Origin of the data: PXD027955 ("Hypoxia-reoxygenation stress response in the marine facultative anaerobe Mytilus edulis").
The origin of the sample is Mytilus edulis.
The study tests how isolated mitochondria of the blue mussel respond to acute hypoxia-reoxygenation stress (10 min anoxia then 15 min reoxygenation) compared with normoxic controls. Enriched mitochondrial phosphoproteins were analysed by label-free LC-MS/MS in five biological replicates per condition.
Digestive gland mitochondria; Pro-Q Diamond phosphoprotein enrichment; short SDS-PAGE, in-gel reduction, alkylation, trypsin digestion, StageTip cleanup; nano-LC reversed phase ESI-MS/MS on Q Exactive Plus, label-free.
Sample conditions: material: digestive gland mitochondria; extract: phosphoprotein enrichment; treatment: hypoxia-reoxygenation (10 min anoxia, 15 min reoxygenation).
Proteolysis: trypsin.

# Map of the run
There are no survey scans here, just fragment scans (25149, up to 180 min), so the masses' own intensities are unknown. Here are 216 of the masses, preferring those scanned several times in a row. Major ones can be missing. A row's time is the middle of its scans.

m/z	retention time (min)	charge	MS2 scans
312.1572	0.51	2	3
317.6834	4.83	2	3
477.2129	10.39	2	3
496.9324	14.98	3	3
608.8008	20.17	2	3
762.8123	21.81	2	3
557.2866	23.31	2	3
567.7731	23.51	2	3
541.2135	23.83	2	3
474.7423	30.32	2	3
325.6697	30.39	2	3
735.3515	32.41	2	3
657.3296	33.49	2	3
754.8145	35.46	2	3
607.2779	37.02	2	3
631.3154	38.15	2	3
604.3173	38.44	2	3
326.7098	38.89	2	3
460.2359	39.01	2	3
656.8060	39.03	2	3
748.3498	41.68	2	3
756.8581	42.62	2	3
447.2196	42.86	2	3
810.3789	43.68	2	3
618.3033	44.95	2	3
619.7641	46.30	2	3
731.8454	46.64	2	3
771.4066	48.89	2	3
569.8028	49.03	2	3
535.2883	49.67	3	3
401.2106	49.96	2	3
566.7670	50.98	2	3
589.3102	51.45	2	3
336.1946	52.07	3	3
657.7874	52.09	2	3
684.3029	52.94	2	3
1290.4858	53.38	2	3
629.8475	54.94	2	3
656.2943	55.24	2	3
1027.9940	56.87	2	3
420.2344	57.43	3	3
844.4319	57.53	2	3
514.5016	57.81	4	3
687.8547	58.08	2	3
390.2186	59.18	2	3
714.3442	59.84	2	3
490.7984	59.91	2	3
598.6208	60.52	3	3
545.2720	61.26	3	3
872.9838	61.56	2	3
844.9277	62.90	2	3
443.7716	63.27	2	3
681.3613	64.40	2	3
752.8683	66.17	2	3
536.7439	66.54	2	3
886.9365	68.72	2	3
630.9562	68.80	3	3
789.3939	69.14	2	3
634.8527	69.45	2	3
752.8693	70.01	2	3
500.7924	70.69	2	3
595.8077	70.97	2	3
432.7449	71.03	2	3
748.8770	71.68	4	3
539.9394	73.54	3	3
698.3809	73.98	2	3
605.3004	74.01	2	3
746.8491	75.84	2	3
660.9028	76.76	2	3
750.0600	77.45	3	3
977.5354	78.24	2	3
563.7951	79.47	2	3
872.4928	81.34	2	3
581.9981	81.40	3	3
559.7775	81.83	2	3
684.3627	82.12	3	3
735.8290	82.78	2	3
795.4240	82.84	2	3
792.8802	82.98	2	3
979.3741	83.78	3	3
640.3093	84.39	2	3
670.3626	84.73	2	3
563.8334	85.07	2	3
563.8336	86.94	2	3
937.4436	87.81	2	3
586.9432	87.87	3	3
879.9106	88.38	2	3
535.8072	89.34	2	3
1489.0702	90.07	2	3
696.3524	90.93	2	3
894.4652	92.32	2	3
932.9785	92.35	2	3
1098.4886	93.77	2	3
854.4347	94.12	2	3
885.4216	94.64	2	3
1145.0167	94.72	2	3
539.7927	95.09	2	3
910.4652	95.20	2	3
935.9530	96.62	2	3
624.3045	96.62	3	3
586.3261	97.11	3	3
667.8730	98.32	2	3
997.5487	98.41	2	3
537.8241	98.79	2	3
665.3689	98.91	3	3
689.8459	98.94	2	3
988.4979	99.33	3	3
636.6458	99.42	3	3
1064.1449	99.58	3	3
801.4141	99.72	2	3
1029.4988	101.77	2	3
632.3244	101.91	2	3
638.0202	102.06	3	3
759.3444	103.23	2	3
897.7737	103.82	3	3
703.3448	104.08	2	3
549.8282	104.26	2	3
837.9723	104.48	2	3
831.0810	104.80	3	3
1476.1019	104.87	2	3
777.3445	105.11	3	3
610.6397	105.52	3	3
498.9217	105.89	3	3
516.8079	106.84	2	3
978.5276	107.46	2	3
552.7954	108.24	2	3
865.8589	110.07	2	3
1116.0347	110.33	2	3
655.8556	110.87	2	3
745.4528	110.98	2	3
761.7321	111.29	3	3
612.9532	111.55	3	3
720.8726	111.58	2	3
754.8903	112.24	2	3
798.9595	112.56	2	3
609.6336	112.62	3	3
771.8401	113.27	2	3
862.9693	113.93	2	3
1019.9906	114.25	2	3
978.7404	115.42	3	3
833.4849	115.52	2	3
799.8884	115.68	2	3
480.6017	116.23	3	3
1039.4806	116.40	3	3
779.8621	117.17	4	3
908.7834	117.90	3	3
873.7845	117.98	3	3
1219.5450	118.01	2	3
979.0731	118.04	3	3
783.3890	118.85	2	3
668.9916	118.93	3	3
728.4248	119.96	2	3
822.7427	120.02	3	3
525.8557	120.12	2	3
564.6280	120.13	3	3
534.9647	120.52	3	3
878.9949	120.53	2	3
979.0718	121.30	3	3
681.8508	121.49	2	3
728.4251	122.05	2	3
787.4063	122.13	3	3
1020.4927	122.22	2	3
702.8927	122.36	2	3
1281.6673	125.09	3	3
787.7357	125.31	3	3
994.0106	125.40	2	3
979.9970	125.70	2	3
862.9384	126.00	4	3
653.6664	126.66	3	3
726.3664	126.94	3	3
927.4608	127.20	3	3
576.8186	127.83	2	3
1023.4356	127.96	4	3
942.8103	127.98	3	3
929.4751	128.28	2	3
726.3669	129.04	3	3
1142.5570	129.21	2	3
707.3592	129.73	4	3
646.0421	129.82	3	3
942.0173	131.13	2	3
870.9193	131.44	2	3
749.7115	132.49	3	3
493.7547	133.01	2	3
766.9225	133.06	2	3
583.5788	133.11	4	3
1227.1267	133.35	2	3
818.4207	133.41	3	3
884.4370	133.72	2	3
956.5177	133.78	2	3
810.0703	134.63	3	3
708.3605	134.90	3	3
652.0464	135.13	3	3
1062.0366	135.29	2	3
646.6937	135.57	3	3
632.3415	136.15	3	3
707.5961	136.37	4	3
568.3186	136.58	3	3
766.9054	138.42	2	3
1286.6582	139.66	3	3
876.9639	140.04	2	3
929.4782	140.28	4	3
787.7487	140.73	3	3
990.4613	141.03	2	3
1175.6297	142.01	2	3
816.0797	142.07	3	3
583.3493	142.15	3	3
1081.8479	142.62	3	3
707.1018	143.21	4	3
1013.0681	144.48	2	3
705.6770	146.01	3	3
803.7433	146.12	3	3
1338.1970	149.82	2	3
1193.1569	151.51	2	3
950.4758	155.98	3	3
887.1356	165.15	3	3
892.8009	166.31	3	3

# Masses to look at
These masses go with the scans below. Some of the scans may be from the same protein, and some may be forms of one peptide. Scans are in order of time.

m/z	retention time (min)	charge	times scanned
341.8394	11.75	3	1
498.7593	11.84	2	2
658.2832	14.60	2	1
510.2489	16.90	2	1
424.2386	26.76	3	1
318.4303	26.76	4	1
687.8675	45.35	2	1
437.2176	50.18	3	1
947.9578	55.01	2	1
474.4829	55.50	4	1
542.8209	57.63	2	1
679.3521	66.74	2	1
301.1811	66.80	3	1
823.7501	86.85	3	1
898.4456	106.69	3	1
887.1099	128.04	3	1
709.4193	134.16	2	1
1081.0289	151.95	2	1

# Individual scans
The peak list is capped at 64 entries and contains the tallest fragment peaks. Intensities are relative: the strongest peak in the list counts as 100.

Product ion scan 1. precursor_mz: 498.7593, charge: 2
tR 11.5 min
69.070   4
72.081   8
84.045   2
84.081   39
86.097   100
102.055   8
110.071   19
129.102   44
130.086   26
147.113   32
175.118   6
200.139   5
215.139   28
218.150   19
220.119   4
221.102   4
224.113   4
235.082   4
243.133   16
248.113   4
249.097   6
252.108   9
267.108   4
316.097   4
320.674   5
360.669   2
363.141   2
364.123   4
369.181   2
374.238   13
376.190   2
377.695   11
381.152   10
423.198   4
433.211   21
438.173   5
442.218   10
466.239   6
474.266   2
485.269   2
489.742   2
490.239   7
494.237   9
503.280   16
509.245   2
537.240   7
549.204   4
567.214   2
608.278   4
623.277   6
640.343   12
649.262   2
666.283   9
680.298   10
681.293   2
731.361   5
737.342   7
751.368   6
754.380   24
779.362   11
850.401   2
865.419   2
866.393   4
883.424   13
Peak assignments: Imm-V (72.08), Imm-E-H2O (84.05), Imm-K-NH3 (84.08), Imm-L/I (86.10), Imm-E (102.06), Imm-H (110.07), y1-H2O (129.10), y1-NH3 (130.09), y1 (147.11), y2-H2O (200.14), a2 (215.14), y2 (218.15), internal-NH-CO (224.11), b2 (243.13), internal-HE-H2O (249.10), internal-NH (252.11), internal-HE (267.11), y6 2+ (320.67), internal-ENH-H2O (363.14), y7-NH3 2+ (369.18), y4 (374.24), y7 2+ (377.70), internal-ENH (381.15), internal-HEGV (423.20), y8-H2O 2+ (433.21), internal-NHEG (438.17), y8 2+ (442.22), a4 (466.24), y5-H2O (485.27), p-NH3 2+ (490.24), b4 (494.24), y5 (503.28), b5 (623.28), y6 (640.34), b6 (680.30), a7 (751.37), y7 (754.38), b7 (779.36), b8 (850.40), y8-H2O (865.42), y8-NH3 (866.39), y8 (883.42)
Proposed sequence: IENHEGVAK (confidence 99%)

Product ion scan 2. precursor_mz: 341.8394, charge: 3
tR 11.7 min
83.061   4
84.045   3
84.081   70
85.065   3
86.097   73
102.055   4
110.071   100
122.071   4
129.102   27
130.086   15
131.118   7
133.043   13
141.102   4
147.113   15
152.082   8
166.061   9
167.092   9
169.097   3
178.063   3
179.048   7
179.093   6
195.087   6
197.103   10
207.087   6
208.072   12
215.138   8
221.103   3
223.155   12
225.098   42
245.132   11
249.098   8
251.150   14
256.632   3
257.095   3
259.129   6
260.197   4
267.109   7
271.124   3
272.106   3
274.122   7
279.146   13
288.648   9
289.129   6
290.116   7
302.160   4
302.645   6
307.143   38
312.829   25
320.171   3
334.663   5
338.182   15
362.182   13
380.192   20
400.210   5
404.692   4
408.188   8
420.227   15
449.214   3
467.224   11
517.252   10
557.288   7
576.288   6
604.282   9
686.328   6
Peak assignments: Imm-E-H2O (84.05), Imm-K-NH3 (84.08), Imm-L/I (86.10), Imm-E (102.06), Imm-H (110.07), y1-H2O (129.10), y1-NH3 (130.09), Imm-C(cam) (133.04), y1 (147.11), a2 (197.10), b2-H2O (207.09), internal-HL-CO (223.16), b2 (225.10), internal-EH-H2O (249.10), internal-HL (251.15), internal-EH (267.11), internal-IC(cam) (274.12), y4 2+ (279.15), y2-NH3 (290.12), b5 2+ (302.65), y2 (307.14), y7 3+ (312.83), b3-H2O (320.17), y5-H2O 2+ (334.66), b3 (338.18), internal-HLE-H2O (362.18), internal-HLE (380.19), y6 2+ (400.21), y3 (420.23), b4-H2O (449.21), b4 (467.22), internal-HLEH (517.25), y4 (557.29), a5 (576.29), b5 (604.28), y5 (686.33)
Proposed sequence: SHLEHIC(cam)K (confidence 99%)

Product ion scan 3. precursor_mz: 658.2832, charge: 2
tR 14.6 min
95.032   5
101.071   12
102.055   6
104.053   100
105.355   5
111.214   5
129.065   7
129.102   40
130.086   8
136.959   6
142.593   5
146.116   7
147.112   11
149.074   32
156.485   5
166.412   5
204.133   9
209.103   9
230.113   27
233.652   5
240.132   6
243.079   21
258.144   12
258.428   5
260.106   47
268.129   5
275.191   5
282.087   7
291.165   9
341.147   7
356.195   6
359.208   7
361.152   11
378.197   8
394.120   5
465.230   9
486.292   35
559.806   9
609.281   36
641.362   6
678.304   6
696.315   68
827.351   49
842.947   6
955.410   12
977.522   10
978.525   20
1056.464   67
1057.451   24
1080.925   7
Peak assignments: Imm-Q (101.07), Imm-M (104.05), y1-H2O (129.10), y1-NH3 (130.09), y1 (147.11), y2 (204.13), internal-QT (230.11), b2-NH3 (243.08), b2 (260.11), y3 (291.17), b3 (361.15), y4 (378.20), y5 (465.23), y7 (609.28), y8-H2O (678.30), y8 (696.32), y9 (827.35), y10 (955.41), y11 (1056.46)
Proposed sequence: MQTQMSGSSSSGK (confidence 99%)

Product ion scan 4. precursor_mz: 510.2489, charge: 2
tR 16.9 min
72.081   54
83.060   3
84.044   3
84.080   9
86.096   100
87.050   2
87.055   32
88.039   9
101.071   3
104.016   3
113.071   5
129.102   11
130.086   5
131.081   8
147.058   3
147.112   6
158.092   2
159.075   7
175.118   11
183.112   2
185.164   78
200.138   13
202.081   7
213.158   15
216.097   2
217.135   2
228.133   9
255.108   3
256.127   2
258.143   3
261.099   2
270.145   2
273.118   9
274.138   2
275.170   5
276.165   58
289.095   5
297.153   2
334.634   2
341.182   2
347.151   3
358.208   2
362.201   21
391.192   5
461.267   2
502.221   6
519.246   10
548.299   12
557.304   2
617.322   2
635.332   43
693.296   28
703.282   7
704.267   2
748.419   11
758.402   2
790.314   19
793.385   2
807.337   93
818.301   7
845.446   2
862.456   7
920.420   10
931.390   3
Peak assignments: Imm-V (72.08), Imm-Q-NH3 (84.04), Imm-L/I (86.10), Imm-N (87.06), Imm-D (88.04), Imm-Q (101.07), y1-NH3 (158.09), y1 (175.12), a2 (185.16), internal-IN-CO (200.14), b2 (213.16), internal-IN (228.13), internal-NC(pam)-CO (261.10), y2 (276.17), internal-NC(pam) (289.10), y5 2+ (347.15), y3 (391.19), y4-NH3 (502.22), y4 (519.25), y5 (693.30), y6-NH3 (790.31), y6 (807.34), y7 (920.42)
Proposed sequence: VINC(pam)QDTR (confidence 90%)

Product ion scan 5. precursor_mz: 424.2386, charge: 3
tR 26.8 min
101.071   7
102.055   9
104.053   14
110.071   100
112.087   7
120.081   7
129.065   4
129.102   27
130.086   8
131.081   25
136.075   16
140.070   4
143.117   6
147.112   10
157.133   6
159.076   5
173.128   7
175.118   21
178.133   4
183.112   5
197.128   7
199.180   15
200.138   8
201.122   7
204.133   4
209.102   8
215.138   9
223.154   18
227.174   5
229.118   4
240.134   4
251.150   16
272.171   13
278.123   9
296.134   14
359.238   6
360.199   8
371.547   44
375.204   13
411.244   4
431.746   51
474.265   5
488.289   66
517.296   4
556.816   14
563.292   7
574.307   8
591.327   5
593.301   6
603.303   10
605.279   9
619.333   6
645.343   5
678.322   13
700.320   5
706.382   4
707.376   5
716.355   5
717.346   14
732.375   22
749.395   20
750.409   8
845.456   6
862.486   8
Peak assignments: Imm-H (110.07), Imm-R-NH3 (112.09), a2 (131.08), Imm-Y (136.08), b2 (159.08), internal-IS-CO (173.13), y1 (175.12), internal-IS-H2O (183.11), internal-LI-CO (199.18), internal-IS (201.12), internal-AH (209.10), internal-HL-CO (223.15), internal-LI (227.17), internal-HL (251.15), y2 (272.17), b3-H2O (278.12), b3 (296.13), y9 3+ (371.55), y6 2+ (375.20), y3-NH3 (411.24), y7 2+ (431.75), y8 2+ (488.29), y9 2+ (556.82), y4-NH3 (574.31), y4 (591.33), y5-NH3 (645.34), y6-NH3 (732.38), y6 (749.40), y7-NH3 (845.46), y7 (862.49)
Proposed sequence: SAHLISAYRPR (confidence 99%)

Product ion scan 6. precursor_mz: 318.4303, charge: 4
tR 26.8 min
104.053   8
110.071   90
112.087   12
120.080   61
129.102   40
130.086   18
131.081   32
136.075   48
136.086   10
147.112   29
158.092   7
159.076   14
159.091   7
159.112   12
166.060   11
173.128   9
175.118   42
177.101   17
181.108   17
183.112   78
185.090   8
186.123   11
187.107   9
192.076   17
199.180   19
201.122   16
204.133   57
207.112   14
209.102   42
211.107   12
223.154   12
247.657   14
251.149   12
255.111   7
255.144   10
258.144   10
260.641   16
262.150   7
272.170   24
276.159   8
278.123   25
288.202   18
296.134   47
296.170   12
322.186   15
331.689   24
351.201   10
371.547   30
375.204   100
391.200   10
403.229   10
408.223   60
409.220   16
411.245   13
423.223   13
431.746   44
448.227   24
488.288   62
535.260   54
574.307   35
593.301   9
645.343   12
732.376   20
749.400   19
The same neutral mass as scan 5, at another charge and at about the same time. Recurring here: scan 5's b3, y1, y2, y6, y6 2+, y7 2+, y8 2+ and y9 3+.
Peak assignments: Imm-H (110.07), Imm-R-NH3 (112.09), a2 (131.08), Imm-Y (136.08), y1-NH3 (158.09), b2 (159.08), internal-IS-CO (173.13), y1 (175.12), internal-AH-CO (181.11), internal-IS-H2O (183.11), internal-IS (201.12), internal-AH (209.10), internal-HL-CO (223.15), internal-HL (251.15), y2-NH3 (255.14), y2 (272.17), b3-H2O (278.12), b3 (296.13), y4 2+ (296.17), internal-AHL (322.19), y5 2+ (331.69), y9 3+ (371.55), y6 2+ (375.20), b4 (409.22), y3-NH3 (411.25), y7 2+ (431.75), y8 2+ (488.29), y4-NH3 (574.31), y5-NH3 (645.34), y6-NH3 (732.38), y6 (749.40)
Proposed sequence: SAHLISAYRPR (confidence 99%)

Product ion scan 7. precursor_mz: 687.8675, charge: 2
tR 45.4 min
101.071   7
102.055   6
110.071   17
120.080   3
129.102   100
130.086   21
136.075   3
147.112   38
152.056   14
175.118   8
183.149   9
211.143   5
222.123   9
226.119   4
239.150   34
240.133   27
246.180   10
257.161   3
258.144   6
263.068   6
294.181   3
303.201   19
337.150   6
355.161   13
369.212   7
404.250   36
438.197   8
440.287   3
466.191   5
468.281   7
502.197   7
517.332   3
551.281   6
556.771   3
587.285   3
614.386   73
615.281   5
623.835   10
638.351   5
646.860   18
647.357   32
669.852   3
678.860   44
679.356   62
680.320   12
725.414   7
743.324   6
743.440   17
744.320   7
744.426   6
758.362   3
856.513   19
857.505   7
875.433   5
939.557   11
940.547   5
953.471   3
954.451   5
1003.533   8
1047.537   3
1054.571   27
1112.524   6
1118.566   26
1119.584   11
Peak assignments: a1 (101.07), Imm-E (102.06), y1-H2O (129.10), y1-NH3 (130.09), y1 (147.11), internal-PI-CO (183.15), internal-PI (211.14), b2-H2O (239.15), b2-NH3 (240.13), y2 (246.18), b2 (257.16), internal-TGV (258.14), internal-DM(ox) (263.07), y3 (303.20), b3-NH3 (355.16), internal-PITG (369.21), y4 (404.25), internal-PITGV (468.28), b4-NH3 (502.20), y5 (517.33), y10-NH3 2+ (551.28), b10-NH3 2+ (556.77), y6 (614.39), b5-NH3 (615.28), y11 2+ (623.84), p-H2O 2+ (678.86), p-NH3 2+ (679.36), y7-H2O (725.41), b6-NH3 (744.32), y8 (856.51), b8-H2O (953.47), b8-NH3 (954.45), y10-CH4SO (1054.57), b10-NH3 (1112.52), y10 (1118.57)
Proposed sequence: QKDM(ox)LEPITGVK (confidence 99%)

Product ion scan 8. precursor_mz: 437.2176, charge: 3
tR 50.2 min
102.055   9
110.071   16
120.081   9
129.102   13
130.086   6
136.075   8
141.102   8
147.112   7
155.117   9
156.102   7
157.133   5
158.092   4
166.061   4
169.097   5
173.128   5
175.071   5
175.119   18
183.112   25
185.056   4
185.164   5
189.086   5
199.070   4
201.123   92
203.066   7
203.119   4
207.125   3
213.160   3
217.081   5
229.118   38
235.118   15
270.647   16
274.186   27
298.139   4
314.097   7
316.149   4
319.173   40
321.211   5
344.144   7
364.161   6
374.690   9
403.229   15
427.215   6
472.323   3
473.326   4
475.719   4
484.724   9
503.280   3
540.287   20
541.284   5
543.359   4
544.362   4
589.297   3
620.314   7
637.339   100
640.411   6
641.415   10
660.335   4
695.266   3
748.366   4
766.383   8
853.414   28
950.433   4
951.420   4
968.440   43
Peak assignments: Imm-E (102.06), Imm-H (110.07), y1-NH3 (158.09), internal-DS-CO (175.07), y1 (175.12), internal-DS-H2O (185.06), internal-SE-CO (189.09), internal-SE-H2O (199.07), a2 (201.12), internal-DS (203.07), internal-PH-CO (207.13), internal-SE (217.08), b2 (229.12), internal-PH (235.12), y4 2+ (270.65), y2 (274.19), internal-IDS-H2O (298.14), internal-IDS (316.15), y5 2+ (319.17), internal-DID (344.14), internal-EPH (364.16), y6-H2O 2+ (374.69), y3 (403.23), y7 2+ (427.22), y8-H2O 2+ (475.72), y8 2+ (484.72), y4 (540.29), y5-NH3 (620.31), y5 (637.34), y6-H2O (748.37), y6 (766.38), y7 (853.41), y8-H2O (950.43), y8-NH3 (951.42), y8 (968.44)
Proposed sequence: LDIDSEPHEVR (confidence 99%)

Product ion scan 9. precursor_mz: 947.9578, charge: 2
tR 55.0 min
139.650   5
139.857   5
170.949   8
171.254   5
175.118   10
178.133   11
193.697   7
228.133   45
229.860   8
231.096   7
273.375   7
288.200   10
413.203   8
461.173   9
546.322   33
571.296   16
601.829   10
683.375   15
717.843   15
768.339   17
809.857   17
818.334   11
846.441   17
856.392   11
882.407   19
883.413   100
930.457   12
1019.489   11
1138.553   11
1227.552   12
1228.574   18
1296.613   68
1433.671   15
Peak assignments: b2 (228.13), y5 (546.32), y6 (683.38), y7 (846.44), y15-H2O 2+ (882.41), y9 (1138.55), y11 (1296.61), y12 (1433.67)
Proposed sequence: LNFSHGTYEYHGQTIK (confidence 90%)

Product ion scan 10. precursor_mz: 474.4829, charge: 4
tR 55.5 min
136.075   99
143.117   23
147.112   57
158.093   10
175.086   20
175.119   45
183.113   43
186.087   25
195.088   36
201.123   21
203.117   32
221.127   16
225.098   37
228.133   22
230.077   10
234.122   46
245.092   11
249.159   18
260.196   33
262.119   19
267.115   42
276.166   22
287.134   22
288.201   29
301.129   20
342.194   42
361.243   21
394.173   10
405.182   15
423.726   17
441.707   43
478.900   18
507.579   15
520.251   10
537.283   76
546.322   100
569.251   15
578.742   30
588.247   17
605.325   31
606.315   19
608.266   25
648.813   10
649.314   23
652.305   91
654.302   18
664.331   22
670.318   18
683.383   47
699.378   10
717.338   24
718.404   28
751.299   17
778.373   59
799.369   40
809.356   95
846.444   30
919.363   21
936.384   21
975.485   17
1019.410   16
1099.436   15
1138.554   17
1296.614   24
Same neutral mass as scan 9, in a different charge state and at about the same time. The peaks in common include scan 9's b2, y5, y6, y7, y9 and y11.
Peak assignments: Imm-Y (136.08), y1 (147.11), b2 (228.13), y2 (260.20), internal-GQT (287.13), y6 2+ (342.19), y3 (361.24), y7 2+ (423.73), y13 3+ (507.58), y5 (546.32), y11 2+ (648.81), y6 (683.38), y12 2+ (717.34), b14-H2O 2+ (809.36), y7 (846.44), y8 (975.49), y9 (1138.55), y11 (1296.61)
Proposed sequence: LNFSHGTYEYHGQTIK (confidence 99%)

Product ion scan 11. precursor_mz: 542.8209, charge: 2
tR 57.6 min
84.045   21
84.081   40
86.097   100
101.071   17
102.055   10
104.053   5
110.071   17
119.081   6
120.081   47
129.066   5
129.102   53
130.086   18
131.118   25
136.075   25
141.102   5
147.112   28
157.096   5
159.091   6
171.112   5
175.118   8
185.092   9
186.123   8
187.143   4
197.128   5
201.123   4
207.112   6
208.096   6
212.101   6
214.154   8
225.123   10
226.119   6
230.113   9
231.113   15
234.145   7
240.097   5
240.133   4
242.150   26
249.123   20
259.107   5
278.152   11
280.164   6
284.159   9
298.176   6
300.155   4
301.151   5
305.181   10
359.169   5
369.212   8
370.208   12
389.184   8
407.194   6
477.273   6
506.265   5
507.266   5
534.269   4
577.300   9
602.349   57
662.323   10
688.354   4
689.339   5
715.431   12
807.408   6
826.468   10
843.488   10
Peak assignments: Imm-Q-NH3 (84.05), Imm-K-NH3 (84.08), Imm-L/I (86.10), Imm-Q (101.07), y1-H2O (129.10), y1-NH3 (130.09), y1 (147.11), a2 (214.15), b2-NH3 (225.12), y2 (234.15), b2 (242.15), internal-IPS-H2O (280.16), internal-IPS (298.18), y3 (305.18), internal-PSIA (369.21), b3 (370.21), y9-H2O 2+ (477.27), y6 (602.35), y7 (715.43), y8-NH3 (826.47), y8 (843.49)
Proposed sequence: LQQIPSIASK (confidence 99%)

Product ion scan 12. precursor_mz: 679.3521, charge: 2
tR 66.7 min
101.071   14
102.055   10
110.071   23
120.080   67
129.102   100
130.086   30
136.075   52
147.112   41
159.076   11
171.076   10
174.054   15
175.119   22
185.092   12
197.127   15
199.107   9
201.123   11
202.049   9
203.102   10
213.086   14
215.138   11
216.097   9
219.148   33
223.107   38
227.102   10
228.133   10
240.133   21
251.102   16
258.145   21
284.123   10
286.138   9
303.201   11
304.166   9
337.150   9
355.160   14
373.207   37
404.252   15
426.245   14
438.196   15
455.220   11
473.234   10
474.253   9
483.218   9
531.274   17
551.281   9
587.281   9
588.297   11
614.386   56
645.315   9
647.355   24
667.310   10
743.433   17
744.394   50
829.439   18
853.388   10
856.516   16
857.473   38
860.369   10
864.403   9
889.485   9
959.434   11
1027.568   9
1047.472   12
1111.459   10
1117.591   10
Compared with scan 7, this peptide measures about 17.03 Da lighter. Shared peaks include scan 7's y1, y3, y4, y6 and y8. Shifted by that mass: scan 7's b2 to 240.13.
Peak assignments: Imm-Q (101.07), Imm-E (102.06), y1-H2O (129.10), y1-NH3 (130.09), y1 (147.11), b2-NH3 (223.11), b2 (240.13), internal-TGV (258.15), y3 (303.20), b3-H2O (337.15), b3 (355.16), y4 (404.25), b4-CH4SO (438.20), y10-NH3 2+ (551.28), y6 (614.39), p-CH4SO 2+ (647.36), y7 (743.43), y8 (856.52)
Proposed sequence: (pyro)-QKDM(ox)LEPITGVK (confidence 99%)

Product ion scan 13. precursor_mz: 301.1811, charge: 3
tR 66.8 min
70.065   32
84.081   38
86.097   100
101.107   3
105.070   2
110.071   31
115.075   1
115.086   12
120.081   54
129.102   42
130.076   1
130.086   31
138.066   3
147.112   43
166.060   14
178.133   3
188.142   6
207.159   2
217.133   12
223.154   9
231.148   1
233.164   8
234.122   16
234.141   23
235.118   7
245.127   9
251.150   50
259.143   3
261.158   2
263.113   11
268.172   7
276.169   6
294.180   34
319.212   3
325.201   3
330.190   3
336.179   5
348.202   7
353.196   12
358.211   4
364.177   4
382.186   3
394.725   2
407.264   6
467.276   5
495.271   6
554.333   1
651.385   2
Peak assignments: Imm-K-NH3 (84.08), Imm-L/I (86.10), Imm-K (101.11), Imm-H (110.07), Imm-F (120.08), y1-H2O (129.10), y1-NH3 (130.09), y1 (147.11), a2 (223.15), internal-LF-CO (233.16), b2 (251.15), internal-LF (261.16), y2-H2O (276.17), y2 (294.18), b3-H2O (364.18), b3 (382.19), y3 (407.26), a4 (467.28), b4 (495.27), y5 (651.39)
Proposed sequence: HLMILFK (confidence 99%)

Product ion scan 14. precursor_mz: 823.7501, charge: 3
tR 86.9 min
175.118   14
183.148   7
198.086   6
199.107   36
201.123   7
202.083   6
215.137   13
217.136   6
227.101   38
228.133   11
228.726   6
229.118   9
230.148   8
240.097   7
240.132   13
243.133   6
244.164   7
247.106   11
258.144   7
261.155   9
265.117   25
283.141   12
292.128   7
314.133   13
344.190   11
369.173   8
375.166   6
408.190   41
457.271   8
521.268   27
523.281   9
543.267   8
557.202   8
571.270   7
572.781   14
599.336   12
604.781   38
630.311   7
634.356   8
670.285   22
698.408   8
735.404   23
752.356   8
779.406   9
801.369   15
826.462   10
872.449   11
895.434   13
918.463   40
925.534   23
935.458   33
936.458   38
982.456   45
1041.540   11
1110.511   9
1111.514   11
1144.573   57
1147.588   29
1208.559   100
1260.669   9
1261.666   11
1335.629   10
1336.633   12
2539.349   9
Peak assignments: internal-PE-CO (199.11), internal-VE-CO (201.12), a2 (215.14), internal-PE (227.10), internal-VQ (228.13), internal-VE (229.12), internal-EK-CO (230.15), internal-EK-H2O (240.13), b2 (243.13), internal-YT-H2O (247.11), internal-EK (258.14), y2 (261.16), internal-YT (265.12), internal-QY (292.13), internal-PES (314.13), y3-CH4SO (344.19), internal-C(cam)TL (375.17), y3 (408.19), y4 (521.27), y10-CH4SO 2+ (572.78), b5 (599.34), y10 2+ (604.78), y5 (634.36), b6 (698.41), y6 (735.40), b7 (826.46), y7 (895.43), y8-CH4SO (918.46), y16 2+ (935.46), y8 (982.46), y9 (1111.51), b10 (1147.59), y10 (1208.56), b11 (1260.67), b11 isotope (1261.67)
Proposed sequence: IEKVEVQYTGLPESC(cam)TLIM(ox)NK isolated at M+1 (confidence 99%)

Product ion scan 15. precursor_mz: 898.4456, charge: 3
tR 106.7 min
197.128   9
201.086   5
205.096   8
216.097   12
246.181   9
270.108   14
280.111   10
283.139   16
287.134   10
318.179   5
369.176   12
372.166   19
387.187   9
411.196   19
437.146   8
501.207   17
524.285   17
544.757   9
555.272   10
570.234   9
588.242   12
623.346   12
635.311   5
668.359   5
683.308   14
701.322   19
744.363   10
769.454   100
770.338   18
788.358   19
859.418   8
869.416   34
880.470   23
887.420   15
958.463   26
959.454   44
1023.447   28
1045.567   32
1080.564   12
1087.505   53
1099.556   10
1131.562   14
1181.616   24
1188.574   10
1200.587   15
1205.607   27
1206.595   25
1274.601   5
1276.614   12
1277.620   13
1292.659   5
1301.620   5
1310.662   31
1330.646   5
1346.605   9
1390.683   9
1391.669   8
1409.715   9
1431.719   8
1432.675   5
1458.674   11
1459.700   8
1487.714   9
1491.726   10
Peak assignments: b2 (205.10), internal-PGD (270.11), b3 (318.18), internal-PGDSVV (555.27), b7-H2O (683.31), b7 (701.32), b8-H2O (770.34), b8 (788.36), b9-H2O (869.42), b9 (887.42), y10-CH4SO (959.45), y10 (1023.45), y22-CH4SO 2+ (1099.56), y22 2+ (1131.56), b12-NH3 (1181.62), y23 2+ (1188.57), y13-CH4SO (1330.65)
Proposed sequence: GFINPGDSVVIVTGWKPGSGSTNTM(ox)R (confidence 90%)

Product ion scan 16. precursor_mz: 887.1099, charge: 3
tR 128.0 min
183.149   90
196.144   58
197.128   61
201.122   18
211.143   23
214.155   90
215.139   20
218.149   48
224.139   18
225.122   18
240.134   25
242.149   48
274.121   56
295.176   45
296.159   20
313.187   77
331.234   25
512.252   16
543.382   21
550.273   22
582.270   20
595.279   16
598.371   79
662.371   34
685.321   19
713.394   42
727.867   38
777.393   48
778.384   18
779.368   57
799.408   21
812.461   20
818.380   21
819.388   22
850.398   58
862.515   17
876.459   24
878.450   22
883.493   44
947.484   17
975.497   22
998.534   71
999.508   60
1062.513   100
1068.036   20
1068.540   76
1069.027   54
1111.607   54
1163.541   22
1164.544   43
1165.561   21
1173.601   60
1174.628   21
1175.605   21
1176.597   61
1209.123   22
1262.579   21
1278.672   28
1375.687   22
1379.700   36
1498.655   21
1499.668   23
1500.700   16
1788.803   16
Peak assignments: a2 (215.14), b2-H2O (225.12), y6 (662.37), b12 2+ (685.32), y7-CH4SO (713.39), y7 (777.39), b7 (779.37), y8-CH4SO (812.46), b8 (850.40), y8 (876.46), y9-CH4SO (883.49), y9 (947.48), y10 (1062.51), y11-CH4SO (1111.61), y11 (1175.61)
Proposed sequence: IENHEGVAKFDEILDAVDGIM(ox)VAR isolated at M+2 (confidence 90%)

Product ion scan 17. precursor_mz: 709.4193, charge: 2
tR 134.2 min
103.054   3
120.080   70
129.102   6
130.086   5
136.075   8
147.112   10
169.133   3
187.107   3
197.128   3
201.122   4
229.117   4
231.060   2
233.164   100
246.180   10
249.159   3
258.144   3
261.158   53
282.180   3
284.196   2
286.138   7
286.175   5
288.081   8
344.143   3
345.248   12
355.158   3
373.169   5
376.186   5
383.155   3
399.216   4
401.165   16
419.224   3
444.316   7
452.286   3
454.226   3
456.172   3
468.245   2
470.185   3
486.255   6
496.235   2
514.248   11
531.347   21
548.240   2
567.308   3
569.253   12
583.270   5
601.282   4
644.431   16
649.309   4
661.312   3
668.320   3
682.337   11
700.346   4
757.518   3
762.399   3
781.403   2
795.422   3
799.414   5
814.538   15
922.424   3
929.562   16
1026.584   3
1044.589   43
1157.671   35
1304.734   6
Peak assignments: Imm-F (120.08), y1-H2O (129.10), y1-NH3 (130.09), y1 (147.11), internal-SV (187.11), internal-IS (201.12), internal-ID (229.12), internal-DD (231.06), a2 (233.16), y2 (246.18), b2 (261.16), internal-GLI (284.20), internal-DGL (286.14), internal-SVV (286.18), internal-DDG (288.08), internal-IDD (344.14), y3 (345.25), internal-FID (376.19), internal-IDDG (401.17), y4 (444.32), y5 (531.35), y6 (644.43), b6 (661.31), y7 (757.52), y8 (814.54), y9 (929.56), y10-H2O (1026.58), y10 (1044.59), y11 (1157.67), y12 (1304.73)
Proposed sequence: IFIDDGLISVVVK (confidence 99%)

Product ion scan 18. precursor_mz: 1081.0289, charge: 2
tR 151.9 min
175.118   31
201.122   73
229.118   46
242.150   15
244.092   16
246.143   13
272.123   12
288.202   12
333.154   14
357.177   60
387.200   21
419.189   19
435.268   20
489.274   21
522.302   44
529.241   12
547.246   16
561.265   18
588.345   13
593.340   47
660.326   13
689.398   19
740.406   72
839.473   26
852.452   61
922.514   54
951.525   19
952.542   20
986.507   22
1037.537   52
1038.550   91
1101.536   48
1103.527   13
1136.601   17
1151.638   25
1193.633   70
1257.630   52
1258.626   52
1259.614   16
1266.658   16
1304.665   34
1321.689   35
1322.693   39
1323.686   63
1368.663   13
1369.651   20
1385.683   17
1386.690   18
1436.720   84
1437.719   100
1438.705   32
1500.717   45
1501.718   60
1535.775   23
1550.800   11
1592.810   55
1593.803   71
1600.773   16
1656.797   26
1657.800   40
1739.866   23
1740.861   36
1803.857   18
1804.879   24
Peak assignments: y1 (175.12), a2 (201.12), b2 (229.12), internal-GVD (272.12), y2 (288.20), internal-QFG (333.15), b3 (357.18), internal-FGVD (419.19), y3 (435.27), y4 (522.30), b5 (561.27), y5 (593.34), y6 (740.41), y7 (839.47), y8-CH4SO (922.51), y8 (986.51), y9-CH4SO (1037.54), y9-CH4SO isotope (1038.55), y9 (1101.54), y10-CH4SO (1136.60), y11-CH4SO (1193.63), y11 (1257.63), y11 isotope (1258.63), y12-CH4SO (1321.69), y12-CH4SO isotope (1322.69), y12-CH4SO 2nd isotope (1323.69), y12-NH3 (1368.66), y12 (1385.68), y12 isotope (1386.69), y13-CH4SO (1436.72), y13-CH4SO isotope (1437.72), y13 (1500.72), y13 isotope (1501.72), y14-CH4SO (1535.78), y15-CH4SO (1592.81), y15-CH4SO isotope (1593.80), y15 (1656.80), y15 isotope (1657.80), y16-CH4SO (1739.87), y16-CH4SO isotope (1740.86), y16 (1803.86)
Proposed sequence: DLQFGVDQGVDM(ox)VFASFIR isolated at M+1 (confidence 99%)

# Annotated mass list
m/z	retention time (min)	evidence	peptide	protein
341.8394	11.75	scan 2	SHLEHIC(cam)K	Pyruvate kinase (A0A8S3U4G4)
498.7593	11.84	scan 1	IENHEGVAK	Pyruvate kinase (A0A8S3U4G4)
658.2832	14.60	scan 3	MQTQMSGSSSSGK	Pyruvate kinase (A0A8S3U4G4)
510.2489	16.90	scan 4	VINC(pam)QDTR	Pyruvate kinase (A0A8S3U4G4)
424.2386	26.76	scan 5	SAHLISAYRPR	Pyruvate kinase (A0A8S3U4G4)
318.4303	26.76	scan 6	SAHLISAYRPR	Pyruvate kinase (A0A8S3U4G4)
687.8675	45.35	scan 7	QKDM(ox)LEPITGVK	Pyruvate kinase (A0A8S3U4G4)
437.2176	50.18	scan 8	LDIDSEPHEVR	Pyruvate kinase (A0A8S3U4G4)
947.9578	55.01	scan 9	LNFSHGTYEYHGQTIK	Pyruvate kinase (A0A8S3U4G4)
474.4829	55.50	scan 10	LNFSHGTYEYHGQTIK	Pyruvate kinase (A0A8S3U4G4)
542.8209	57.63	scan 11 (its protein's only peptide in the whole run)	LQQIPSIASK	Large ribosomal subunit protein mL39 (A0A8S3V1X5) (rests on one peptide)
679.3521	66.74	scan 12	(pyro)-QKDM(ox)LEPITGVK	Pyruvate kinase (A0A8S3U4G4)
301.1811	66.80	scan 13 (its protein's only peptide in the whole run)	HLMILFK	Retrotransposon gag domain-containing protein (A0A8S3RLF3) (rests on one peptide)
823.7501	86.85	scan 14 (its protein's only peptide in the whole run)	IEKVEVQYTGLPESC(cam)TLIM(ox)NK isolated at M+1	Large ribosomal subunit protein mL39 (A0A8S3V1X5) (rests on one peptide)
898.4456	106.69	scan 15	GFINPGDSVVIVTGWKPGSGSTNTM(ox)R	Pyruvate kinase (A0A8S3U4G4)
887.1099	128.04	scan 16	IENHEGVAKFDEILDAVDGIM(ox)VAR isolated at M+2	Pyruvate kinase (A0A8S3U4G4)
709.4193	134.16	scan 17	IFIDDGLISVVVK	Pyruvate kinase (A0A8S3U4G4)
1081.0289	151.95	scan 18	DLQFGVDQGVDM(ox)VFASFIR isolated at M+1	Pyruvate kinase (A0A8S3U4G4)

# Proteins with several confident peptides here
- Scans 1, 2, 3, 4, 5, 6, 7, 8, 9, 10, 12, 15, 16, 17 and 18: 12 peptides of Pyruvate kinase (MEDL_53070, A0A8S3U4G4). These scans cover residues 104-116, 151-169, 200-215, 296-308, 350-368, 393-416, 508-518 and 572-617 of its 651 residues.
- Scans 11 and 14: 2 peptides of Large ribosomal subunit protein mL39 (MEDL_63005, A0A8S3V1X5). These scans cover residues 115-135 and 287-296 of its 476 residues.